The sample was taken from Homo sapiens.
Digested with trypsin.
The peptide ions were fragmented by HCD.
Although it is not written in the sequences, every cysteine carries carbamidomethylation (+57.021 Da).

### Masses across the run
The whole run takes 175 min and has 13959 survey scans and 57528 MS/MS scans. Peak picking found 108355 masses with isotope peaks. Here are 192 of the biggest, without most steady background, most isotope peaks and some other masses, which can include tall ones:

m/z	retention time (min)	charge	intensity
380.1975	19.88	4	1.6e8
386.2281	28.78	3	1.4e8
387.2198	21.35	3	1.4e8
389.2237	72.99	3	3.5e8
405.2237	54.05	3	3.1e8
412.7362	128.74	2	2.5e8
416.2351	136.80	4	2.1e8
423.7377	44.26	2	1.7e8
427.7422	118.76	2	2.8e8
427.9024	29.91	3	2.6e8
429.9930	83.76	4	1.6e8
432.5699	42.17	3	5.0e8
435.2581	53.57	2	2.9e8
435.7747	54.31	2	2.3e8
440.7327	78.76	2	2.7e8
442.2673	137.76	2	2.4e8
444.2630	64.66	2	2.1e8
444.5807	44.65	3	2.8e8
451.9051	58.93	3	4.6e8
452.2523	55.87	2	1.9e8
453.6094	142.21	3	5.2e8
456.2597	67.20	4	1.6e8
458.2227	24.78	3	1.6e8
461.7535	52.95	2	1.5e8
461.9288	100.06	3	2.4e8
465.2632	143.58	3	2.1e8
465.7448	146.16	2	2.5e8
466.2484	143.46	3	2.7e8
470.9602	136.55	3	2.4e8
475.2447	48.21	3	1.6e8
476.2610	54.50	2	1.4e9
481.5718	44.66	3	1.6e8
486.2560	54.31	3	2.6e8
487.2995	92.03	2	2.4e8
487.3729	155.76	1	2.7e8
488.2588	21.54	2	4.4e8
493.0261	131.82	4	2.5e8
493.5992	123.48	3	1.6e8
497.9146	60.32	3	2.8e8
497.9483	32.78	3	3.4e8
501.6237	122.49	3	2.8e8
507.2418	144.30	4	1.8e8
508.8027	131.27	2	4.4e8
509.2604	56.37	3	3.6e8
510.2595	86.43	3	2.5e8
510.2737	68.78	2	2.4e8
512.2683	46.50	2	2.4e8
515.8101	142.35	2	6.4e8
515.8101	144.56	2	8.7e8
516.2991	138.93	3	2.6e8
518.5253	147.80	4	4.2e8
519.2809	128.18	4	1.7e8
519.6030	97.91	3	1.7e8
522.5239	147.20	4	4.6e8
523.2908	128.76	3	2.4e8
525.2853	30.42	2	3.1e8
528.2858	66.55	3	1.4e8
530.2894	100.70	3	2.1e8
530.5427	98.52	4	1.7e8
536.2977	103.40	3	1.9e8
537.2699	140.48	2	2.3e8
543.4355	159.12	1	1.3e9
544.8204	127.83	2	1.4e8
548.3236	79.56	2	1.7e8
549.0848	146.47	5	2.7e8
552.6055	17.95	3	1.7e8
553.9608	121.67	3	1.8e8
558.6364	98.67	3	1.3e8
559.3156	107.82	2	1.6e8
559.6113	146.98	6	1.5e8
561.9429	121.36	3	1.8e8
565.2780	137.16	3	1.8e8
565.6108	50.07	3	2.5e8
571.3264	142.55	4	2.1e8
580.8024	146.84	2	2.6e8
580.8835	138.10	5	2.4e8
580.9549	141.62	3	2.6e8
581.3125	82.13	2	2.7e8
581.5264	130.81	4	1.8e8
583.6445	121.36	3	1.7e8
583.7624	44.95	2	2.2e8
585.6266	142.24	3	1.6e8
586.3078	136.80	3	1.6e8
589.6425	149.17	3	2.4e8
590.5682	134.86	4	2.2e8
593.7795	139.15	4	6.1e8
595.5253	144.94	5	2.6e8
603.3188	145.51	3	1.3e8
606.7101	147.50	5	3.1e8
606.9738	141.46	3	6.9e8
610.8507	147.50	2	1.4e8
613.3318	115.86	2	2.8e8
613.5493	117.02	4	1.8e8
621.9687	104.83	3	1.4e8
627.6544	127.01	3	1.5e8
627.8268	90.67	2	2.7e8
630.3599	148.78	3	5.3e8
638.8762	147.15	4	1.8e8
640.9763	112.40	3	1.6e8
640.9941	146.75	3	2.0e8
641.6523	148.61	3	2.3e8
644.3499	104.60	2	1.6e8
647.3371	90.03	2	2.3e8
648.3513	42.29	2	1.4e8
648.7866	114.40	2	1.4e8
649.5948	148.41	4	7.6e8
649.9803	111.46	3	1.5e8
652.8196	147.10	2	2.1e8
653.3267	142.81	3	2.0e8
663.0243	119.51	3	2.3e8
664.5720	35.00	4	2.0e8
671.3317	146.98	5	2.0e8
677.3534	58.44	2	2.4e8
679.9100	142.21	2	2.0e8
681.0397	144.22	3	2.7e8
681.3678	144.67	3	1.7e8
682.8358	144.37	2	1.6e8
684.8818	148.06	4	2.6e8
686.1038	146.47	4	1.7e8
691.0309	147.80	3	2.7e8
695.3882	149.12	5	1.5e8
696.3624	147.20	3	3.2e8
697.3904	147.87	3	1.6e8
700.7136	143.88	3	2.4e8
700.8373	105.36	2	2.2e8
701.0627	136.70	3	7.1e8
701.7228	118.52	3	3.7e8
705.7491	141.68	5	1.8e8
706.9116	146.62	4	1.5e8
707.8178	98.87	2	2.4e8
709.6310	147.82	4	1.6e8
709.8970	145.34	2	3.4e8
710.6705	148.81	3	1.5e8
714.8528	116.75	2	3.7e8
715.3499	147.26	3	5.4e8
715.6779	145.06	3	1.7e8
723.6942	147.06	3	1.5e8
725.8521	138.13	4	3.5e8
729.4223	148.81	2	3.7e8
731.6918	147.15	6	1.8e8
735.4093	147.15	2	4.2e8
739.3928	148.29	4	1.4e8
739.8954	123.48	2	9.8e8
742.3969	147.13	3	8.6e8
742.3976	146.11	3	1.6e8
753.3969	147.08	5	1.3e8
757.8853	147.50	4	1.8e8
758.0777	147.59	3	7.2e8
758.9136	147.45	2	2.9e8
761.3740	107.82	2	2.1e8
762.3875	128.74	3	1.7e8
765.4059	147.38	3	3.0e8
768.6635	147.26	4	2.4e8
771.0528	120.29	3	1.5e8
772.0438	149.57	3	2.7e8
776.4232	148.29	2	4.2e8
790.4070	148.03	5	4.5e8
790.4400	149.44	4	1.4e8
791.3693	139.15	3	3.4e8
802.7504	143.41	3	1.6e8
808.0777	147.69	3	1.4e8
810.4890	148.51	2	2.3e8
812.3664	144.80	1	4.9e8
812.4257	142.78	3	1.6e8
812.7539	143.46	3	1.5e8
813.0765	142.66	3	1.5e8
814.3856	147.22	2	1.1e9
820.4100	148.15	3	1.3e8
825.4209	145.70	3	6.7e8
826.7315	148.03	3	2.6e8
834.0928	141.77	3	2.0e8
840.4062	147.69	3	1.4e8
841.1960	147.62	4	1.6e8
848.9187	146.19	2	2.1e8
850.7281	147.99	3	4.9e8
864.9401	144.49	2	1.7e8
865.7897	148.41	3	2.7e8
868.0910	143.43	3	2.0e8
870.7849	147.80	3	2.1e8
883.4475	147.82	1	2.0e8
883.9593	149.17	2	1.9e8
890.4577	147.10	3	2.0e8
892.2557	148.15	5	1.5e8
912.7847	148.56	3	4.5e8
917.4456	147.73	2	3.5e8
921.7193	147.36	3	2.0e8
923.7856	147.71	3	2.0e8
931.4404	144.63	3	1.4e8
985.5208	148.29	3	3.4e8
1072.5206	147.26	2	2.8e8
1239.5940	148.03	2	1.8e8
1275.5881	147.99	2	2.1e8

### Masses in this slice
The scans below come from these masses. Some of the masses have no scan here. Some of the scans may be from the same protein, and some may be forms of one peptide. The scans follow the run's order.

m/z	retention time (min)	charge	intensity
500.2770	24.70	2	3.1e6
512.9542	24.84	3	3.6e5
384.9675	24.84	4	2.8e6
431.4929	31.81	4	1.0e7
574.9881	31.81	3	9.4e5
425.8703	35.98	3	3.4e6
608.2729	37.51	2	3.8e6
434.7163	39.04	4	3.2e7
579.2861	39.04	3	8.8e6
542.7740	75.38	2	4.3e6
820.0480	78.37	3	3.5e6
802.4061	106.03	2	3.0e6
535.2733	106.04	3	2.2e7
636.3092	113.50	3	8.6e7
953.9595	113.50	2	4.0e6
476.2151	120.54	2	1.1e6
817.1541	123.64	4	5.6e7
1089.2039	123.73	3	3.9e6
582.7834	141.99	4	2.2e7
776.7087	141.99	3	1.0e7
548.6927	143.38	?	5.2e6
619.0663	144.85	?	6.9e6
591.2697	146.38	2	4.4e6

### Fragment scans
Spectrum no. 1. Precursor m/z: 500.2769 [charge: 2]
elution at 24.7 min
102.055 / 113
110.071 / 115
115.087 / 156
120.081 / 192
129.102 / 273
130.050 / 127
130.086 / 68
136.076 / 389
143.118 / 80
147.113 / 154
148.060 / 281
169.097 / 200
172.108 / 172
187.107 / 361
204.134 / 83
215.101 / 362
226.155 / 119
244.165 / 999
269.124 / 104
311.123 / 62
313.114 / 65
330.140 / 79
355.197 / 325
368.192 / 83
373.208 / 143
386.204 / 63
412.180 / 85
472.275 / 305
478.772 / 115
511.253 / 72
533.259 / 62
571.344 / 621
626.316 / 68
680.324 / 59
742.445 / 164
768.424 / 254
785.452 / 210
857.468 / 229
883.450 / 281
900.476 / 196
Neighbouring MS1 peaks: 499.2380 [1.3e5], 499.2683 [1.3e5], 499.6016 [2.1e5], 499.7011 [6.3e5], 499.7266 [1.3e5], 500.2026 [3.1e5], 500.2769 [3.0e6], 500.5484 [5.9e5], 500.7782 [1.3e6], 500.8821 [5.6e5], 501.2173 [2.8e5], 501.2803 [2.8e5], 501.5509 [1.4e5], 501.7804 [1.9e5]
ID: VDGR(cit)VVEPK [strong, 90%]
From: Heterogeneous nuclear ribonucleoprotein A3 (HNRNPA3, P51991) (or a close relative)
Matched peaks:
* 244.165 = y2
* 571.344 = y5
* 215.101 = b2
* 187.107 = a2
* 355.197 = y3-H2O
* 472.275 = y4
* 883.450 = y8-NH3
* 129.102 = y1-H2O
* 768.424 = y7-NH3
* 785.452 = y7
* 900.476 = y8
* 147.113 = y1
* 373.208 = y3
* 226.155 = y2-H2O
* 102.055 = imm E
* 412.180 = b4-NH3
* 330.140 = internal-DGR(cit)
* 511.253 = b5-NH3
* 130.086 = y1-NH3

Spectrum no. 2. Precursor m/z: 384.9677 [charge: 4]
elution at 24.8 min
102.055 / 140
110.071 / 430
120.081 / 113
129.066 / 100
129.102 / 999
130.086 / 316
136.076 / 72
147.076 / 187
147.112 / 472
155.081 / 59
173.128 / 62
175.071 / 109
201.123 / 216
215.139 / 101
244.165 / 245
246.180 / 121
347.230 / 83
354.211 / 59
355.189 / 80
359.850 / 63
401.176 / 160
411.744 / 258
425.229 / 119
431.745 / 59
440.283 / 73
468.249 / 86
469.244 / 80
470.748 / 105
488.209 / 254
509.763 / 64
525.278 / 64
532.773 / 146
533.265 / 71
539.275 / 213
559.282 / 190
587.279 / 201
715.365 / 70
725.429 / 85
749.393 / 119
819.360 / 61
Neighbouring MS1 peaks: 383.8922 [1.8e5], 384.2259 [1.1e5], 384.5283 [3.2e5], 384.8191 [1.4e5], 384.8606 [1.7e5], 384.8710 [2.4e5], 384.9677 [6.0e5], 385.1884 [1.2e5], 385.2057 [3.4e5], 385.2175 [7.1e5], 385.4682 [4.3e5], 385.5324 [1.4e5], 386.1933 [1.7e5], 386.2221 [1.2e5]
ID: REDSVKPGAHLTVK [very strong, 99%]
From: Heterogeneous nuclear ribonucleoprotein A3 (HNRNPA3, P51991)
Matched peaks:
* 129.102 = y1-H2O
* 147.112 = y1
* 110.071 = imm H
* 130.086 = y1-NH3
* 411.744 = y8²⁺
* 488.209 = b4
* 201.123 = internal-TV
* 539.275 = b10²⁺
* 587.279 = b5
* 559.282 = a5
* 401.176 = b3
* 102.055 = imm E
* 246.180 = y2
* 470.748 = b9²⁺
* 215.139 = internal-LT
* 129.066 = internal-GA
* 725.429 = y7
* 347.230 = y3
* 715.365 = b6
* 359.850 = b10³⁺
* 173.128 = internal-TV-CO
* 155.081 = internal-PG
* 354.211 = y7-H2O²⁺

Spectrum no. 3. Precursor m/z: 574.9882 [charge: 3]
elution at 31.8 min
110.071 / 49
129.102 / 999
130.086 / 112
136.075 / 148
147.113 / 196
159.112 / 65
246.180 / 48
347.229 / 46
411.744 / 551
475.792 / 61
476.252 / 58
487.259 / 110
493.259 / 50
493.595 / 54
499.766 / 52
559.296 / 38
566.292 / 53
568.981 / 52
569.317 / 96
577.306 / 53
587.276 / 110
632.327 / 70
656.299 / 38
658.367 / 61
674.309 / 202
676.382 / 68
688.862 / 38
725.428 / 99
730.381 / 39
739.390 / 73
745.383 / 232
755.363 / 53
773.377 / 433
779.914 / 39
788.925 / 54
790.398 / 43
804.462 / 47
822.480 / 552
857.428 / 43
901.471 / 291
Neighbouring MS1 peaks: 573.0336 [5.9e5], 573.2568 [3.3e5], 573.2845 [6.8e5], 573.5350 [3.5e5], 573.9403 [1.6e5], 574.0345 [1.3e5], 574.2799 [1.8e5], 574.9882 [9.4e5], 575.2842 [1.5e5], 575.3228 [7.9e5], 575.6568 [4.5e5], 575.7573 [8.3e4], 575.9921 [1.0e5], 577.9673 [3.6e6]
Against scan 2, this peptide measures about 186.10 Da heavier. Recurring here: that scan's y1, y2, y3, y7 and y8²⁺. Moved by the same mass, divided by the ion's charge: scan 2's b3 to 587.276 (b5 here), b4 to 674.309 (b6 here), b5 to 773.377 (b7 here), b6 to 901.471 (b8 here), b10²⁺ to 632.327 (b12²⁺ here).
ID: VSREDSVKPGAHLTVK [very strong, 99%]
From: Heterogeneous nuclear ribonucleoprotein A3 (HNRNPA3, P51991)
Matched peaks:
* 129.102 = y1-H2O
* 822.480 = y8
* 411.744 = y8²⁺
* 773.377 = b7
* 901.471 = b8
* 745.383 = a7
* 674.309 = b6
* 147.113 = y1
* 130.086 = y1-NH3
* 587.276 = b5
* 725.428 = y7
* 569.317 = parent-NH3³⁺
* 739.390 = b14²⁺
* 632.327 = b12²⁺
* 159.112 = a2
* 475.792 = y9²⁺
* 788.925 = b15²⁺
* 755.363 = b7-H2O
* 577.306 = internal-PGAHLT
* 568.981 = parent-H2O³⁺
* 499.766 = b9²⁺
* 110.071 = imm H
* 246.180 = y2
* 347.229 = y3
* 730.381 = b14-H2O²⁺
* 779.914 = b15-H2O²⁺
* 656.299 = b6-H2O
* 688.862 = b13²⁺

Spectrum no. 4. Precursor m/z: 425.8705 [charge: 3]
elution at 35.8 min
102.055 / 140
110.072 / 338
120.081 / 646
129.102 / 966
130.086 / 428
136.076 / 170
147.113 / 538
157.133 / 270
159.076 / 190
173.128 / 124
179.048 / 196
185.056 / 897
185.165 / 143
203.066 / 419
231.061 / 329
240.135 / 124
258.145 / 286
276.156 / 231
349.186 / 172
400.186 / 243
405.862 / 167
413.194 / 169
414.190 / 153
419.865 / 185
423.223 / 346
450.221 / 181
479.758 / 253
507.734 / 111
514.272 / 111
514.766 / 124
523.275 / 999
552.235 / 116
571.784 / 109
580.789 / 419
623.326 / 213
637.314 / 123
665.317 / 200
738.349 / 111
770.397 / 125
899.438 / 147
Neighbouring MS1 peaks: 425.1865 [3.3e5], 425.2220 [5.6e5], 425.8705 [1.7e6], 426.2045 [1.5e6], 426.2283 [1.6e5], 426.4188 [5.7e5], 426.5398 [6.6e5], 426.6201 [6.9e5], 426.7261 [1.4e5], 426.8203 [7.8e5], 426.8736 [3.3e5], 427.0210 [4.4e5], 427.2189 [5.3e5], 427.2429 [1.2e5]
ID: DDSLREHFEK [very strong, 99%]
From: Heterogeneous nuclear ribonucleoprotein A3 (HNRNPA3, P51991)
Matched peaks:
* 523.275 = y8²⁺
* 129.102 = y1-H2O
* 120.081 = imm F
* 147.113 = y1
* 130.086 = y1-NH3
* 203.066 = a2
* 580.789 = y9²⁺
* 423.223 = y3
* 110.072 = imm H
* 231.061 = b2
* 258.145 = y2-H2O
* 479.758 = y7²⁺
* 276.156 = y2
* 419.865 = parent-H2O³⁺
* 349.186 = y8³⁺
* 102.055 = imm E
* 514.766 = y8-NH3²⁺
* 514.272 = y8-H2O²⁺
* 571.784 = y9-H2O²⁺

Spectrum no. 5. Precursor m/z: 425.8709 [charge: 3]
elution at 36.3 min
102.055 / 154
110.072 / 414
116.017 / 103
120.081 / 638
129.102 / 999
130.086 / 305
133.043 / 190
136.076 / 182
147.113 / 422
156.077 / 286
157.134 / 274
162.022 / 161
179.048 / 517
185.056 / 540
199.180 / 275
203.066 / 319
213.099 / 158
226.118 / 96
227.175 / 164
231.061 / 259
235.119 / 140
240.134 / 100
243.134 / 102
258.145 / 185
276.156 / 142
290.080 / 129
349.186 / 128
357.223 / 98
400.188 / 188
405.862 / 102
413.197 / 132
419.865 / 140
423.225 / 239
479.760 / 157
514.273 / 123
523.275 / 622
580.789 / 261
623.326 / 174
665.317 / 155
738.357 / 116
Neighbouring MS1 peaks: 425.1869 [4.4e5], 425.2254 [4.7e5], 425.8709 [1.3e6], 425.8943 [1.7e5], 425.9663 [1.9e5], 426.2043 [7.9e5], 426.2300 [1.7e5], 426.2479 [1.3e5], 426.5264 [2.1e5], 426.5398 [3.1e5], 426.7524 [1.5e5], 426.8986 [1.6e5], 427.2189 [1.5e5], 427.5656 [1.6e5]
The same precursor as scan 4. Recurring here: scan 4's b2, y1, y2, y3, y7²⁺, y8²⁺, y8³⁺ and y9²⁺.
ID: DDSLREHFEK [very strong, 99%]
From: Heterogeneous nuclear ribonucleoprotein A3 (HNRNPA3, P51991)
Matched peaks:
* 129.102 = y1-H2O
* 120.081 = imm F
* 523.275 = y8²⁺
* 147.113 = y1
* 110.072 = imm H
* 203.066 = a2
* 130.086 = y1-NH3
* 580.789 = y9²⁺
* 231.061 = b2
* 423.225 = y3
* 258.145 = y2-H2O
* 479.760 = y7²⁺
* 102.055 = imm E
* 276.156 = y2
* 419.865 = parent-H2O³⁺
* 349.186 = y8³⁺
* 514.273 = y8-H2O²⁺
* 357.223 = internal-SLR

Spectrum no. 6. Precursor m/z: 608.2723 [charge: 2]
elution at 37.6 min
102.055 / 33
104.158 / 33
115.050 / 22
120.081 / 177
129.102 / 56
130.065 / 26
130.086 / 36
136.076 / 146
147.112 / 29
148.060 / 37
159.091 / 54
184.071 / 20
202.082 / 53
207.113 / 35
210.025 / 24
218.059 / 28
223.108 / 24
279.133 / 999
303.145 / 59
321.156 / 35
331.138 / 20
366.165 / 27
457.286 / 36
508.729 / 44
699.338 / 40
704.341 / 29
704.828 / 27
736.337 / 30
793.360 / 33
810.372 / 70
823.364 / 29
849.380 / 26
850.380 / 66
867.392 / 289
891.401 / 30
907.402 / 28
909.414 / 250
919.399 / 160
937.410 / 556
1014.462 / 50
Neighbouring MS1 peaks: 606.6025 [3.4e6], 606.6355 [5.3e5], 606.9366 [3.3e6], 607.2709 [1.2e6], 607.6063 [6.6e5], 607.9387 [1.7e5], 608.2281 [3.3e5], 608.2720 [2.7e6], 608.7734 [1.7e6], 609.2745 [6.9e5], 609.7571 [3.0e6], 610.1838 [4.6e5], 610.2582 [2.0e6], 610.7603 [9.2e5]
ID: GGSFGGRSSGSPY [very strong, 99%]
From: Heterogeneous nuclear ribonucleoprotein A3 (HNRNPA3, P51991)
Matched peaks:
* 279.133 = y2
* 937.410 = b11
* 867.392 = y9
* 909.414 = a11
* 120.081 = imm F
* 919.399 = b11-H2O
* 136.076 = imm Y
* 810.372 = y8
* 850.380 = b10
* 202.082 = b3
* 1014.462 = y10
* 508.729 = b12-H2O²⁺
* 793.360 = b9
* 366.165 = y3
* 849.380 = y9-H2O
* 115.050 = b2
* 184.071 = b3-H2O
* 331.138 = b4-H2O

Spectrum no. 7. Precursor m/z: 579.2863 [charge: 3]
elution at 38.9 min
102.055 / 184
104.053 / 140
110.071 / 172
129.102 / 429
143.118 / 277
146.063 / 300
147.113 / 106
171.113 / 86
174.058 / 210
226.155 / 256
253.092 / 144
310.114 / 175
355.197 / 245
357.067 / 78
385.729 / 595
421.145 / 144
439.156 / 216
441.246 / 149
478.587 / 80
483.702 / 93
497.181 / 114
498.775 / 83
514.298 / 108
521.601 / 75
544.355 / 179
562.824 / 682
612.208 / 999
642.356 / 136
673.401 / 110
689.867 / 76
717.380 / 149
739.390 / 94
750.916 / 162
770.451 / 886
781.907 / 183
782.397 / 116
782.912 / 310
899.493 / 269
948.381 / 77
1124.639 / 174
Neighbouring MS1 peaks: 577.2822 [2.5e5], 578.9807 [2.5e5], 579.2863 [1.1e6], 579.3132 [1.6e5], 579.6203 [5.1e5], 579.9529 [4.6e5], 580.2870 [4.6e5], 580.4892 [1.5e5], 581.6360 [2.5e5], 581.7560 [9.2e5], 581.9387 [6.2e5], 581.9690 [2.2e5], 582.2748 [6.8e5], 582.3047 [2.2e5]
ID: (ac)-MEGHDPKEPEQLRK [very strong, 99%]
From: a variant or close relative of Heterogeneous nuclear ribonucleoprotein A3 (HNRNPA3, P51991)
Matched peaks:
* 612.208 = b5
* 770.451 = y6
* 562.824 = y9²⁺
* 385.729 = y6²⁺
* 129.102 = y1-H2O
* 146.063 = a1
* 899.493 = y7
* 226.155 = internal-PK
* 355.197 = internal-PKE
* 439.156 = internal-EGHD
* 174.058 = b1
* 102.055 = imm E
* 544.355 = y4
* 310.114 = internal-GHD
* 1124.639 = y9
* 110.071 = imm H
* 441.246 = y7-H2O²⁺
* 717.380 = y12²⁺
* 253.092 = internal-HD
* 104.053 = imm M
* 497.181 = b4
* 673.401 = y5
* 514.298 = y8²⁺
* 147.113 = y1
* 483.702 = b8²⁺
* 478.587 = y12³⁺
* 948.381 = b8-H2O
* 521.601 = y13³⁺

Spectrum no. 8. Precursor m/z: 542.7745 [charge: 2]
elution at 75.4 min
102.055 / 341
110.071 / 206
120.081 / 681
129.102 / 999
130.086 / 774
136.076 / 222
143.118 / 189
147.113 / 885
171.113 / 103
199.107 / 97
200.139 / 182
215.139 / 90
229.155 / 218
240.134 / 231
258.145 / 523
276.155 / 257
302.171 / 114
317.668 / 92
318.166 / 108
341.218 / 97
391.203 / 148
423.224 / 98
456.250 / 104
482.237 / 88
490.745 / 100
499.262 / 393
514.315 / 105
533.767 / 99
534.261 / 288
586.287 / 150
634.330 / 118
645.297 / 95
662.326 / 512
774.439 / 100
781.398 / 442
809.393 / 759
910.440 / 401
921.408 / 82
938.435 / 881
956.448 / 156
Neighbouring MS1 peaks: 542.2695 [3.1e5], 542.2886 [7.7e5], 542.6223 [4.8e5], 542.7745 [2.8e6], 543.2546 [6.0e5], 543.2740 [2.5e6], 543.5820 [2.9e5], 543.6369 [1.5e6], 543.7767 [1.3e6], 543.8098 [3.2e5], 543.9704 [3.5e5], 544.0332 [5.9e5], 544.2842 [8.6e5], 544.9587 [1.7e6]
ID: NLRDYFEK [very strong, 98%]
From: Heterogeneous nuclear ribonucleoprotein A3 (HNRNPA3, P51991)
Matched peaks:
* 129.102 = y1-H2O
* 147.113 = y1
* 938.435 = b7
* 130.086 = y1-NH3
* 809.393 = b6
* 120.081 = imm F
* 258.145 = y2-H2O
* 662.326 = b5
* 781.398 = a6
* 910.440 = a7
* 499.262 = b4
* 102.055 = imm E
* 534.261 = parent-NH3²⁺
* 276.155 = y2
* 136.076 = imm Y
* 200.139 = a2
* 586.287 = y4
* 634.330 = a5
* 533.767 = parent-H2O²⁺
* 423.224 = y3
* 645.297 = b5-NH3
* 482.237 = b4-NH3
* 921.408 = b7-NH3

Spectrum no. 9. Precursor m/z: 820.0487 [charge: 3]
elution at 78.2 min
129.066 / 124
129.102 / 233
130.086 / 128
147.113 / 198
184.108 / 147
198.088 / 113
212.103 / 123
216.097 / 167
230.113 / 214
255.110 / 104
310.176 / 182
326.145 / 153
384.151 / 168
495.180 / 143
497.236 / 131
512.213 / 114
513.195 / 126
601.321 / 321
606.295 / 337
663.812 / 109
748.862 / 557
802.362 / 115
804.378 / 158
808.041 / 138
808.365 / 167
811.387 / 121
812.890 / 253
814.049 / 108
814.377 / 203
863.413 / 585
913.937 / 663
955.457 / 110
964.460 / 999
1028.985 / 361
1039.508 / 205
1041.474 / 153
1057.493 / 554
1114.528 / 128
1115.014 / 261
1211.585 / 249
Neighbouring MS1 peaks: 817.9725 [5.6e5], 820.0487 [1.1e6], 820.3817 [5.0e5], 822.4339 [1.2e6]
ID: AGTDGETTTQGLDGLSERCAQYK [strong, 90%]
From: Fructose-bisphosphate aldolase C (ALDOC, P09972)
Matched peaks:
* 964.460 = y17²⁺
* 913.937 = y16²⁺
* 863.413 = y15²⁺
* 748.862 = y13²⁺
* 1057.493 = y19²⁺
* 1028.985 = y18²⁺
* 606.295 = y10²⁺
* 1115.014 = y20²⁺
* 812.890 = y14²⁺
* 1211.585 = y10
* 129.102 = y1-H2O
* 230.113 = b3
* 147.113 = y1
* 310.176 = y2
* 384.151 = b5-H2O
* 804.378 = y14-NH3²⁺
* 1041.474 = y8
* 130.086 = y1-NH3
* 513.195 = b6-H2O
* 129.066 = b2
* 212.103 = b3-H2O
* 955.457 = y17-H2O²⁺
* 663.812 = y11²⁺

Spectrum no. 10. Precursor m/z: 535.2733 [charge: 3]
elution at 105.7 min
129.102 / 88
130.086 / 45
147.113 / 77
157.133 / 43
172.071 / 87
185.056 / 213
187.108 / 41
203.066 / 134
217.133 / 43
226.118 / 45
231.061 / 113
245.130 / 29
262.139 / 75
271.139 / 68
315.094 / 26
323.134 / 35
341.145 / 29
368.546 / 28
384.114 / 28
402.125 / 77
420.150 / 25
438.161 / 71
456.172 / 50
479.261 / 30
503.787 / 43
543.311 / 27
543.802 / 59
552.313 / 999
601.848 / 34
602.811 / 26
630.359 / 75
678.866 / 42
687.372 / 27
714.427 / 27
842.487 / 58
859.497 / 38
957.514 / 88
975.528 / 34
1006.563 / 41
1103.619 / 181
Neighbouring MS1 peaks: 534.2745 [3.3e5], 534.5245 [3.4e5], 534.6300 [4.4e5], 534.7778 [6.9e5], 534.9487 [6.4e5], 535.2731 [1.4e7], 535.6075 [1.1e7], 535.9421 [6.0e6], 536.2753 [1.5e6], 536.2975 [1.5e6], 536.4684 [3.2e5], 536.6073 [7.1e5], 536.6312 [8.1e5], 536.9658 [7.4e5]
ID: DDNGVPFVRTIQDK [very strong, 99%]
From: Fructose-bisphosphate aldolase C (ALDOC, P09972)
Matched peaks:
* 552.313 = y9²⁺
* 1103.619 = y9
* 203.066 = a2
* 231.061 = b2
* 129.102 = y1-H2O
* 172.071 = internal-NG
* 147.113 = y1
* 402.125 = b4
* 262.139 = y2
* 630.359 = y11²⁺
* 271.139 = internal-NGV
* 543.802 = y9-NH3²⁺
* 130.086 = y1-NH3
* 217.133 = internal-PF-CO
* 503.787 = y8²⁺
* 678.866 = y12-NH3²⁺
* 1006.563 = y8
* 859.497 = y7
* 601.848 = y10²⁺
* 245.130 = internal-PF
* 384.114 = b4-H2O
* 714.427 = internal-PFVRTI
* 543.311 = y9-H2O²⁺

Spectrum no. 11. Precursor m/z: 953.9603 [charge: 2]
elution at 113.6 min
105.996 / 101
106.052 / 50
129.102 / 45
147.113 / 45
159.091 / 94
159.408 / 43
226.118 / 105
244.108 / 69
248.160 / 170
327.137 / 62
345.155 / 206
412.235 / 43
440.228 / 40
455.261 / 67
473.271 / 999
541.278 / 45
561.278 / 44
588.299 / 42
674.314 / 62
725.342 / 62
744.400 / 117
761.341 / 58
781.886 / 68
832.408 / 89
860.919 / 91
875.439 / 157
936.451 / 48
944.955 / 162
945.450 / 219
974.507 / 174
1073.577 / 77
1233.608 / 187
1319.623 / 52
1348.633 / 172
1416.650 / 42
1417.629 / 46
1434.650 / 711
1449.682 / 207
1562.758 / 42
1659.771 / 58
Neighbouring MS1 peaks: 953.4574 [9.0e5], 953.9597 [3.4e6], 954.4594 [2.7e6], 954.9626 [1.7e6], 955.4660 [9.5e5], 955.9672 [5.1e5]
ID: WGTLTDCVVMRDPQTK [very strong, 99%]
From: Heterogeneous nuclear ribonucleoprotein A3 (HNRNPA3, P51991)
Matched peaks:
* 473.271 = y4
* 1434.650 = b12
* 945.450 = parent-NH3²⁺
* 1449.682 = y12
* 345.155 = b3
* 1233.608 = y10
* 974.507 = y8
* 1348.633 = y11
* 248.160 = y2
* 944.955 = parent-H2O²⁺
* 875.439 = y7
* 744.400 = y6
* 226.118 = internal-PQ
* 159.091 = imm W
* 860.919 = y15²⁺
* 832.408 = y14²⁺
* 1073.577 = y9
* 244.108 = b2
* 781.886 = y13²⁺
* 455.261 = y4-H2O
* 725.342 = y12²⁺
* 674.314 = b6
* 1659.771 = b14
* 1319.623 = b11
* 1417.629 = b12-NH3
* 129.102 = y1-H2O
* 147.113 = y1
* 541.278 = b5-H2O
* 1562.758 = y13
* 1416.650 = b12-H2O
* 588.299 = y5
* 440.228 = b4-H2O

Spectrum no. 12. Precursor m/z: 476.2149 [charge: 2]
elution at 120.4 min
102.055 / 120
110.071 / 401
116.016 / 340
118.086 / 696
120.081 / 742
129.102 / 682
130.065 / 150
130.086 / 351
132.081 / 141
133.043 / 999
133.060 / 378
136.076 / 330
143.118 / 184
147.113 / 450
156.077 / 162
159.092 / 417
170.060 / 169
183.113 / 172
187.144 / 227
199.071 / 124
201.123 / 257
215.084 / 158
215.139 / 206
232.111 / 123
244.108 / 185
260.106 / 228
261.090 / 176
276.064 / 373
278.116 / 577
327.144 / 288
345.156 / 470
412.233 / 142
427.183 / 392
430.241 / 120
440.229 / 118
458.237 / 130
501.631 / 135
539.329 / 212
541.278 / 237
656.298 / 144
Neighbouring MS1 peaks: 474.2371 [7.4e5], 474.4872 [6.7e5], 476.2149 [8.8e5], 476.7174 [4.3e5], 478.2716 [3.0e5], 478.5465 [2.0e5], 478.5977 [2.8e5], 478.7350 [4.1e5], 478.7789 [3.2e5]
Compared with scan 11, the neutral mass is about 955.49 Da lighter. Shared peaks include that scan's b2 and b3. Shifted by that mass: that scan's y9 to 118.086 (y1 here), y10 to 278.116 (y2 here).
ID: WGTLTDCV [very strong, 99%]
From: Heterogeneous nuclear ribonucleoprotein A3 (HNRNPA3, P51991) (or a close relative)
Matched peaks:
* 133.043 = imm C(cam)
* 118.086 = y1
* 278.116 = y2
* 345.156 = b3
* 159.092 = imm W
* 327.144 = b3-H2O
* 541.278 = b5-H2O
* 260.106 = y2-H2O
* 244.108 = b2
* 656.298 = b6-H2O
* 458.237 = b4
* 440.229 = b4-H2O

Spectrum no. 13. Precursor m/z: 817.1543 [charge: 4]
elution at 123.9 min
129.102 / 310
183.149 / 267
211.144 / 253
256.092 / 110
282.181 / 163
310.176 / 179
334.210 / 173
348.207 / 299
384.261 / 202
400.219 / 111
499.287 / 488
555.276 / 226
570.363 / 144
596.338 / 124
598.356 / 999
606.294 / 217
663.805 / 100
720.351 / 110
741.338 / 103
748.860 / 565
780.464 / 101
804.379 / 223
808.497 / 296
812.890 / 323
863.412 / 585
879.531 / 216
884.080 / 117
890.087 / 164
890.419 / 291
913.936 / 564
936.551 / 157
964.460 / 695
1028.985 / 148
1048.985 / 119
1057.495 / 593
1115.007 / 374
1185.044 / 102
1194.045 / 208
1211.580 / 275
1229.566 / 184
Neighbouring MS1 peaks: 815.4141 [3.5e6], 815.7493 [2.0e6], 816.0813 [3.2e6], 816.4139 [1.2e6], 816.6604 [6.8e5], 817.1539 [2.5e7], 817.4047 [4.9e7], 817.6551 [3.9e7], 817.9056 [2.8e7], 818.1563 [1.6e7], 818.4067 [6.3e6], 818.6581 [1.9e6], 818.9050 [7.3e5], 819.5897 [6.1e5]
Relative to scan 9, this peptide measures about 807.46 Da heavier. Shared peaks include that scan's y13²⁺, y14²⁺, y15²⁺, y16²⁺, y17²⁺, y18²⁺, y19²⁺ and y20²⁺. Shifted by that mass: that scan's b2 to 936.551 (b10 here).
ID: VDKGVVPLAGTDGETTTQGLDGLSERCAQYK [very strong, 99%]
From: Fructose-bisphosphate aldolase C (ALDOC, P09972)
Matched peaks:
* 598.356 = b6
* 964.460 = y17²⁺
* 1057.495 = y19²⁺
* 863.412 = y15²⁺
* 748.860 = y13²⁺
* 913.936 = y16²⁺
* 499.287 = b5
* 1115.007 = y20²⁺
* 812.890 = y14²⁺
* 129.102 = y1-H2O
* 348.207 = b7²⁺
* 808.497 = b8
* 890.419 = y25³⁺ M+1
* 1211.580 = y10
* 183.149 = internal-PL-CO
* 211.144 = internal-PL
* 555.276 = internal-PLAGTD
* 804.379 = y14-NH3²⁺
* 606.294 = y10²⁺
* 879.531 = b9
* 1194.045 = y22²⁺
* 384.261 = internal-KGVV
* 1229.566 = y23²⁺
* 310.176 = y2
* 890.087 = y25³⁺
* 282.181 = internal-PLA
* 936.551 = b10
* 1028.985 = y18²⁺
* 570.363 = a6
* 1048.985 = y19-NH3²⁺
* 400.219 = b4
* 720.351 = y12²⁺
* 1185.044 = y22-H2O²⁺
* 663.805 = y11²⁺

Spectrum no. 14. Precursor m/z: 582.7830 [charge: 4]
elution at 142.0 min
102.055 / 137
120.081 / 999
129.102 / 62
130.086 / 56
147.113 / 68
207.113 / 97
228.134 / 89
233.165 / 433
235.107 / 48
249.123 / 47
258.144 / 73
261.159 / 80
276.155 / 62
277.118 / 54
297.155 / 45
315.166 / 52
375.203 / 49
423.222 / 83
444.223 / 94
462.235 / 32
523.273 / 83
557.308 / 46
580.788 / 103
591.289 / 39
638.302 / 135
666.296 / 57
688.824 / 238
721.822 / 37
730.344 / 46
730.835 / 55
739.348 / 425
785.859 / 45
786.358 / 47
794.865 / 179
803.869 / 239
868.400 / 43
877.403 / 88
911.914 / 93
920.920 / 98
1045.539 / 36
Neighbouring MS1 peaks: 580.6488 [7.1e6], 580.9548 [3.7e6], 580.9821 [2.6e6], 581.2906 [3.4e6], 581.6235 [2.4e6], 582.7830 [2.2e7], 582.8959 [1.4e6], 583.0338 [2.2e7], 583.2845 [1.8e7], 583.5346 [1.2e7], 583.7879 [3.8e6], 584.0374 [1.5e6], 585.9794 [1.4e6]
Compared with scan 5, the neutral mass is about 1052.51 Da heavier. Shared peaks include scan 5's y1, y2, y3, y8²⁺ and y9²⁺.
ID: FIGGLSFETTDDSLREHFEK [very strong, 99%]
From: Heterogeneous nuclear ribonucleoprotein A3 (HNRNPA3, P51991)
Matched peaks:
* 120.081 = imm F
* 233.165 = a2
* 739.348 = y12²⁺
* 803.869 = y13²⁺
* 688.824 = y11²⁺
* 794.865 = y13-H2O²⁺
* 102.055 = imm E
* 638.302 = y10²⁺
* 580.788 = y9²⁺
* 920.920 = y15²⁺
* 207.113 = internal-SF-CO
* 911.914 = y15-H2O²⁺
* 228.134 = internal-IGG
* 877.403 = y14²⁺
* 423.222 = y3
* 523.273 = y8²⁺
* 261.159 = b2
* 258.144 = y2-H2O
* 147.113 = y1
* 129.102 = y1-H2O
* 276.155 = y2
* 130.086 = y1-NH3
* 730.835 = y12-NH3²⁺
* 277.118 = internal-FE
* 315.166 = internal-GGLS
* 375.203 = b4
* 235.107 = internal-SF
* 249.123 = internal-FE-CO
* 730.344 = y12-H2O²⁺
* 557.308 = b6-H2O
* 868.400 = y14-H2O²⁺
* 1045.539 = y8

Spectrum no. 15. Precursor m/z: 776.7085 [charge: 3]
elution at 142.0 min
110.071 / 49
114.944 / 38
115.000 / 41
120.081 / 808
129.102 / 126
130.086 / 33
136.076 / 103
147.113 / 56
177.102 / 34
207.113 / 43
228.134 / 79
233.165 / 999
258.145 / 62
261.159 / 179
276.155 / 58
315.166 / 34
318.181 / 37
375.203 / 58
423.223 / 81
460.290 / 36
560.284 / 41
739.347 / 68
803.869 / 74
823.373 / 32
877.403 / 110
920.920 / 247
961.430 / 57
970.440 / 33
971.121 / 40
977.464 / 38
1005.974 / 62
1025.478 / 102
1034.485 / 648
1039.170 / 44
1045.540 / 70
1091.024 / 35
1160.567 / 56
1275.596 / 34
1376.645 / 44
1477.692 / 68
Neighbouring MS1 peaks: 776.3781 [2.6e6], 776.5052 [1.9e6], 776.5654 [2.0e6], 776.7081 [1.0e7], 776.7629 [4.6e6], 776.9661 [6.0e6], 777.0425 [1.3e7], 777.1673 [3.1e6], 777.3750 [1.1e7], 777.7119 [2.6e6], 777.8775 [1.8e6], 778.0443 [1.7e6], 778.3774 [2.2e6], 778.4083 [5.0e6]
The same neutral mass as scan 14, in a different charge state and at about the same time. The peaks in common include scan 14's y1, y2, y3, y8, y12²⁺, y13²⁺, y14²⁺ and y15²⁺.
ID: FIGGLSFETTDDSLREHFEK [very strong, 99%]
From: Heterogeneous nuclear ribonucleoprotein A3 (HNRNPA3, P51991)
Matched peaks:
* 233.165 = a2
* 120.081 = imm F
* 1034.485 = y18²⁺
* 920.920 = y15²⁺
* 261.159 = b2
* 129.102 = y1-H2O
* 877.403 = y14²⁺
* 1025.478 = y18-H2O²⁺
* 423.223 = y3
* 228.134 = internal-IGG
* 803.869 = y13²⁺
* 1045.540 = y8
* 739.347 = y12²⁺
* 1477.692 = y12
* 258.145 = y2-H2O
* 1005.974 = y17²⁺
* 276.155 = y2
* 375.203 = b4
* 1160.567 = y9
* 147.113 = y1
* 110.071 = imm H
* 1376.645 = y11
* 560.284 = y4
* 977.464 = y16²⁺
* 318.181 = b3
* 1091.024 = y19²⁺
* 315.166 = internal-GGLS
* 1275.596 = y10
* 130.086 = y1-NH3

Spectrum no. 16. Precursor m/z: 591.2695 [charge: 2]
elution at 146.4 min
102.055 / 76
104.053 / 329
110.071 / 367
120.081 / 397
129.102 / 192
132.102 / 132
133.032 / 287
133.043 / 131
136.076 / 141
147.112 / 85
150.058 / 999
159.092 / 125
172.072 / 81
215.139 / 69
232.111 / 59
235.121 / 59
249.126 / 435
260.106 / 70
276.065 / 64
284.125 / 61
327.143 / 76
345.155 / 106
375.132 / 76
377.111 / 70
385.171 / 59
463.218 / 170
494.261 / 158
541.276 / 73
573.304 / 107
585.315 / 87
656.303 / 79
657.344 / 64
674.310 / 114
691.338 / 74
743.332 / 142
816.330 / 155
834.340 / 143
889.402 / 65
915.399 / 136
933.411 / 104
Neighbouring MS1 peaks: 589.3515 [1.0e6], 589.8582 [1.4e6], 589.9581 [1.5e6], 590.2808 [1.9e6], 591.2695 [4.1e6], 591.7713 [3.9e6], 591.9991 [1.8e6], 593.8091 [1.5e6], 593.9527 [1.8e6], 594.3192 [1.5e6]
Compared with scan 11, the neutral mass is about 725.38 Da lighter. Shared peaks include scan 11's b3 and b6. Moved by the same mass: scan 11's y7 to 150.058 (y1 here), y8 to 249.126 (y2 here).
ID: WGTLTDCVVM [very strong, 99%]
From: Heterogeneous nuclear ribonucleoprotein A3 (HNRNPA3, P51991) (or a close relative)
Matched peaks:
* 150.058 = y1
* 249.126 = y2
* 104.053 = imm M
* 816.330 = b7-H2O
* 834.340 = b7
* 915.399 = b8-H2O
* 133.043 = imm C(cam)
* 159.092 = imm W
* 674.310 = b6
* 345.155 = b3
* 933.411 = b8
* 656.303 = b6-H2O
* 327.143 = b3-H2O
* 375.132 = internal-DCV
* 541.276 = b5-H2O
* 377.111 = internal-TDC
* 260.106 = internal-CV
* 215.139 = internal-TL
* 276.065 = internal-DC
* 232.111 = internal-CV-CO

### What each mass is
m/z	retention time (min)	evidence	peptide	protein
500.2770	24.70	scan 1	VDGR(cit)VVEPK	HNRNPA3 (or a close relative)
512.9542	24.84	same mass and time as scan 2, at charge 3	REDSVKPGAHLTVK	HNRNPA3
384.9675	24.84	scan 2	REDSVKPGAHLTVK	HNRNPA3
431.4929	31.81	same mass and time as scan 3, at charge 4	VSREDSVKPGAHLTVK	HNRNPA3
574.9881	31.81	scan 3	VSREDSVKPGAHLTVK	HNRNPA3
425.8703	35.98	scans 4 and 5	DDSLREHFEK	HNRNPA3
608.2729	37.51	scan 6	GGSFGGRSSGSPY	HNRNPA3
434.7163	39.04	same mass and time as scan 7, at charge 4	(ac)-MEGHDPKEPEQLRK	a variant or close relative of HNRNPA3
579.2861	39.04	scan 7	(ac)-MEGHDPKEPEQLRK	a variant or close relative of HNRNPA3
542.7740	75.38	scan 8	NLRDYFEK	HNRNPA3
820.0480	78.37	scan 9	AGTDGETTTQGLDGLSERCAQYK	ALDOC
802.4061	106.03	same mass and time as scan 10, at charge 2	DDNGVPFVRTIQDK	ALDOC
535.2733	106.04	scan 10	DDNGVPFVRTIQDK	ALDOC
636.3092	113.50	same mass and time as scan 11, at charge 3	WGTLTDCVVMRDPQTK	HNRNPA3
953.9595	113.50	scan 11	WGTLTDCVVMRDPQTK	HNRNPA3
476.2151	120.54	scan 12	WGTLTDCV	HNRNPA3 (or a close relative)
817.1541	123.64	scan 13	VDKGVVPLAGTDGETTTQGLDGLSERCAQYK	ALDOC
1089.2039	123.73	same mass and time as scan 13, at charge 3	VDKGVVPLAGTDGETTTQGLDGLSERCAQYK	ALDOC
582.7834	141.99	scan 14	FIGGLSFETTDDSLREHFEK	HNRNPA3
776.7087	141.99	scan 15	FIGGLSFETTDDSLREHFEK	HNRNPA3
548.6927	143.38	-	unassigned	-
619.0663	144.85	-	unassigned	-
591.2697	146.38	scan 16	WGTLTDCVVM	HNRNPA3 (or a close relative)

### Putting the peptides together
- Scans 1, 2, 3, 4, 5, 6, 7, 8, 11, 12, 14, 15 and 16: 11 peptides of Heterogeneous nuclear ribonucleoprotein A3 (HNRNPA3, P51991) or of its close relatives.
- Scans 9, 10 and 13: 3 peptides of Fructose-bisphosphate aldolase C (ALDOC, P09972). These scans cover residues 88-101 and 109-139 of its 364 residues.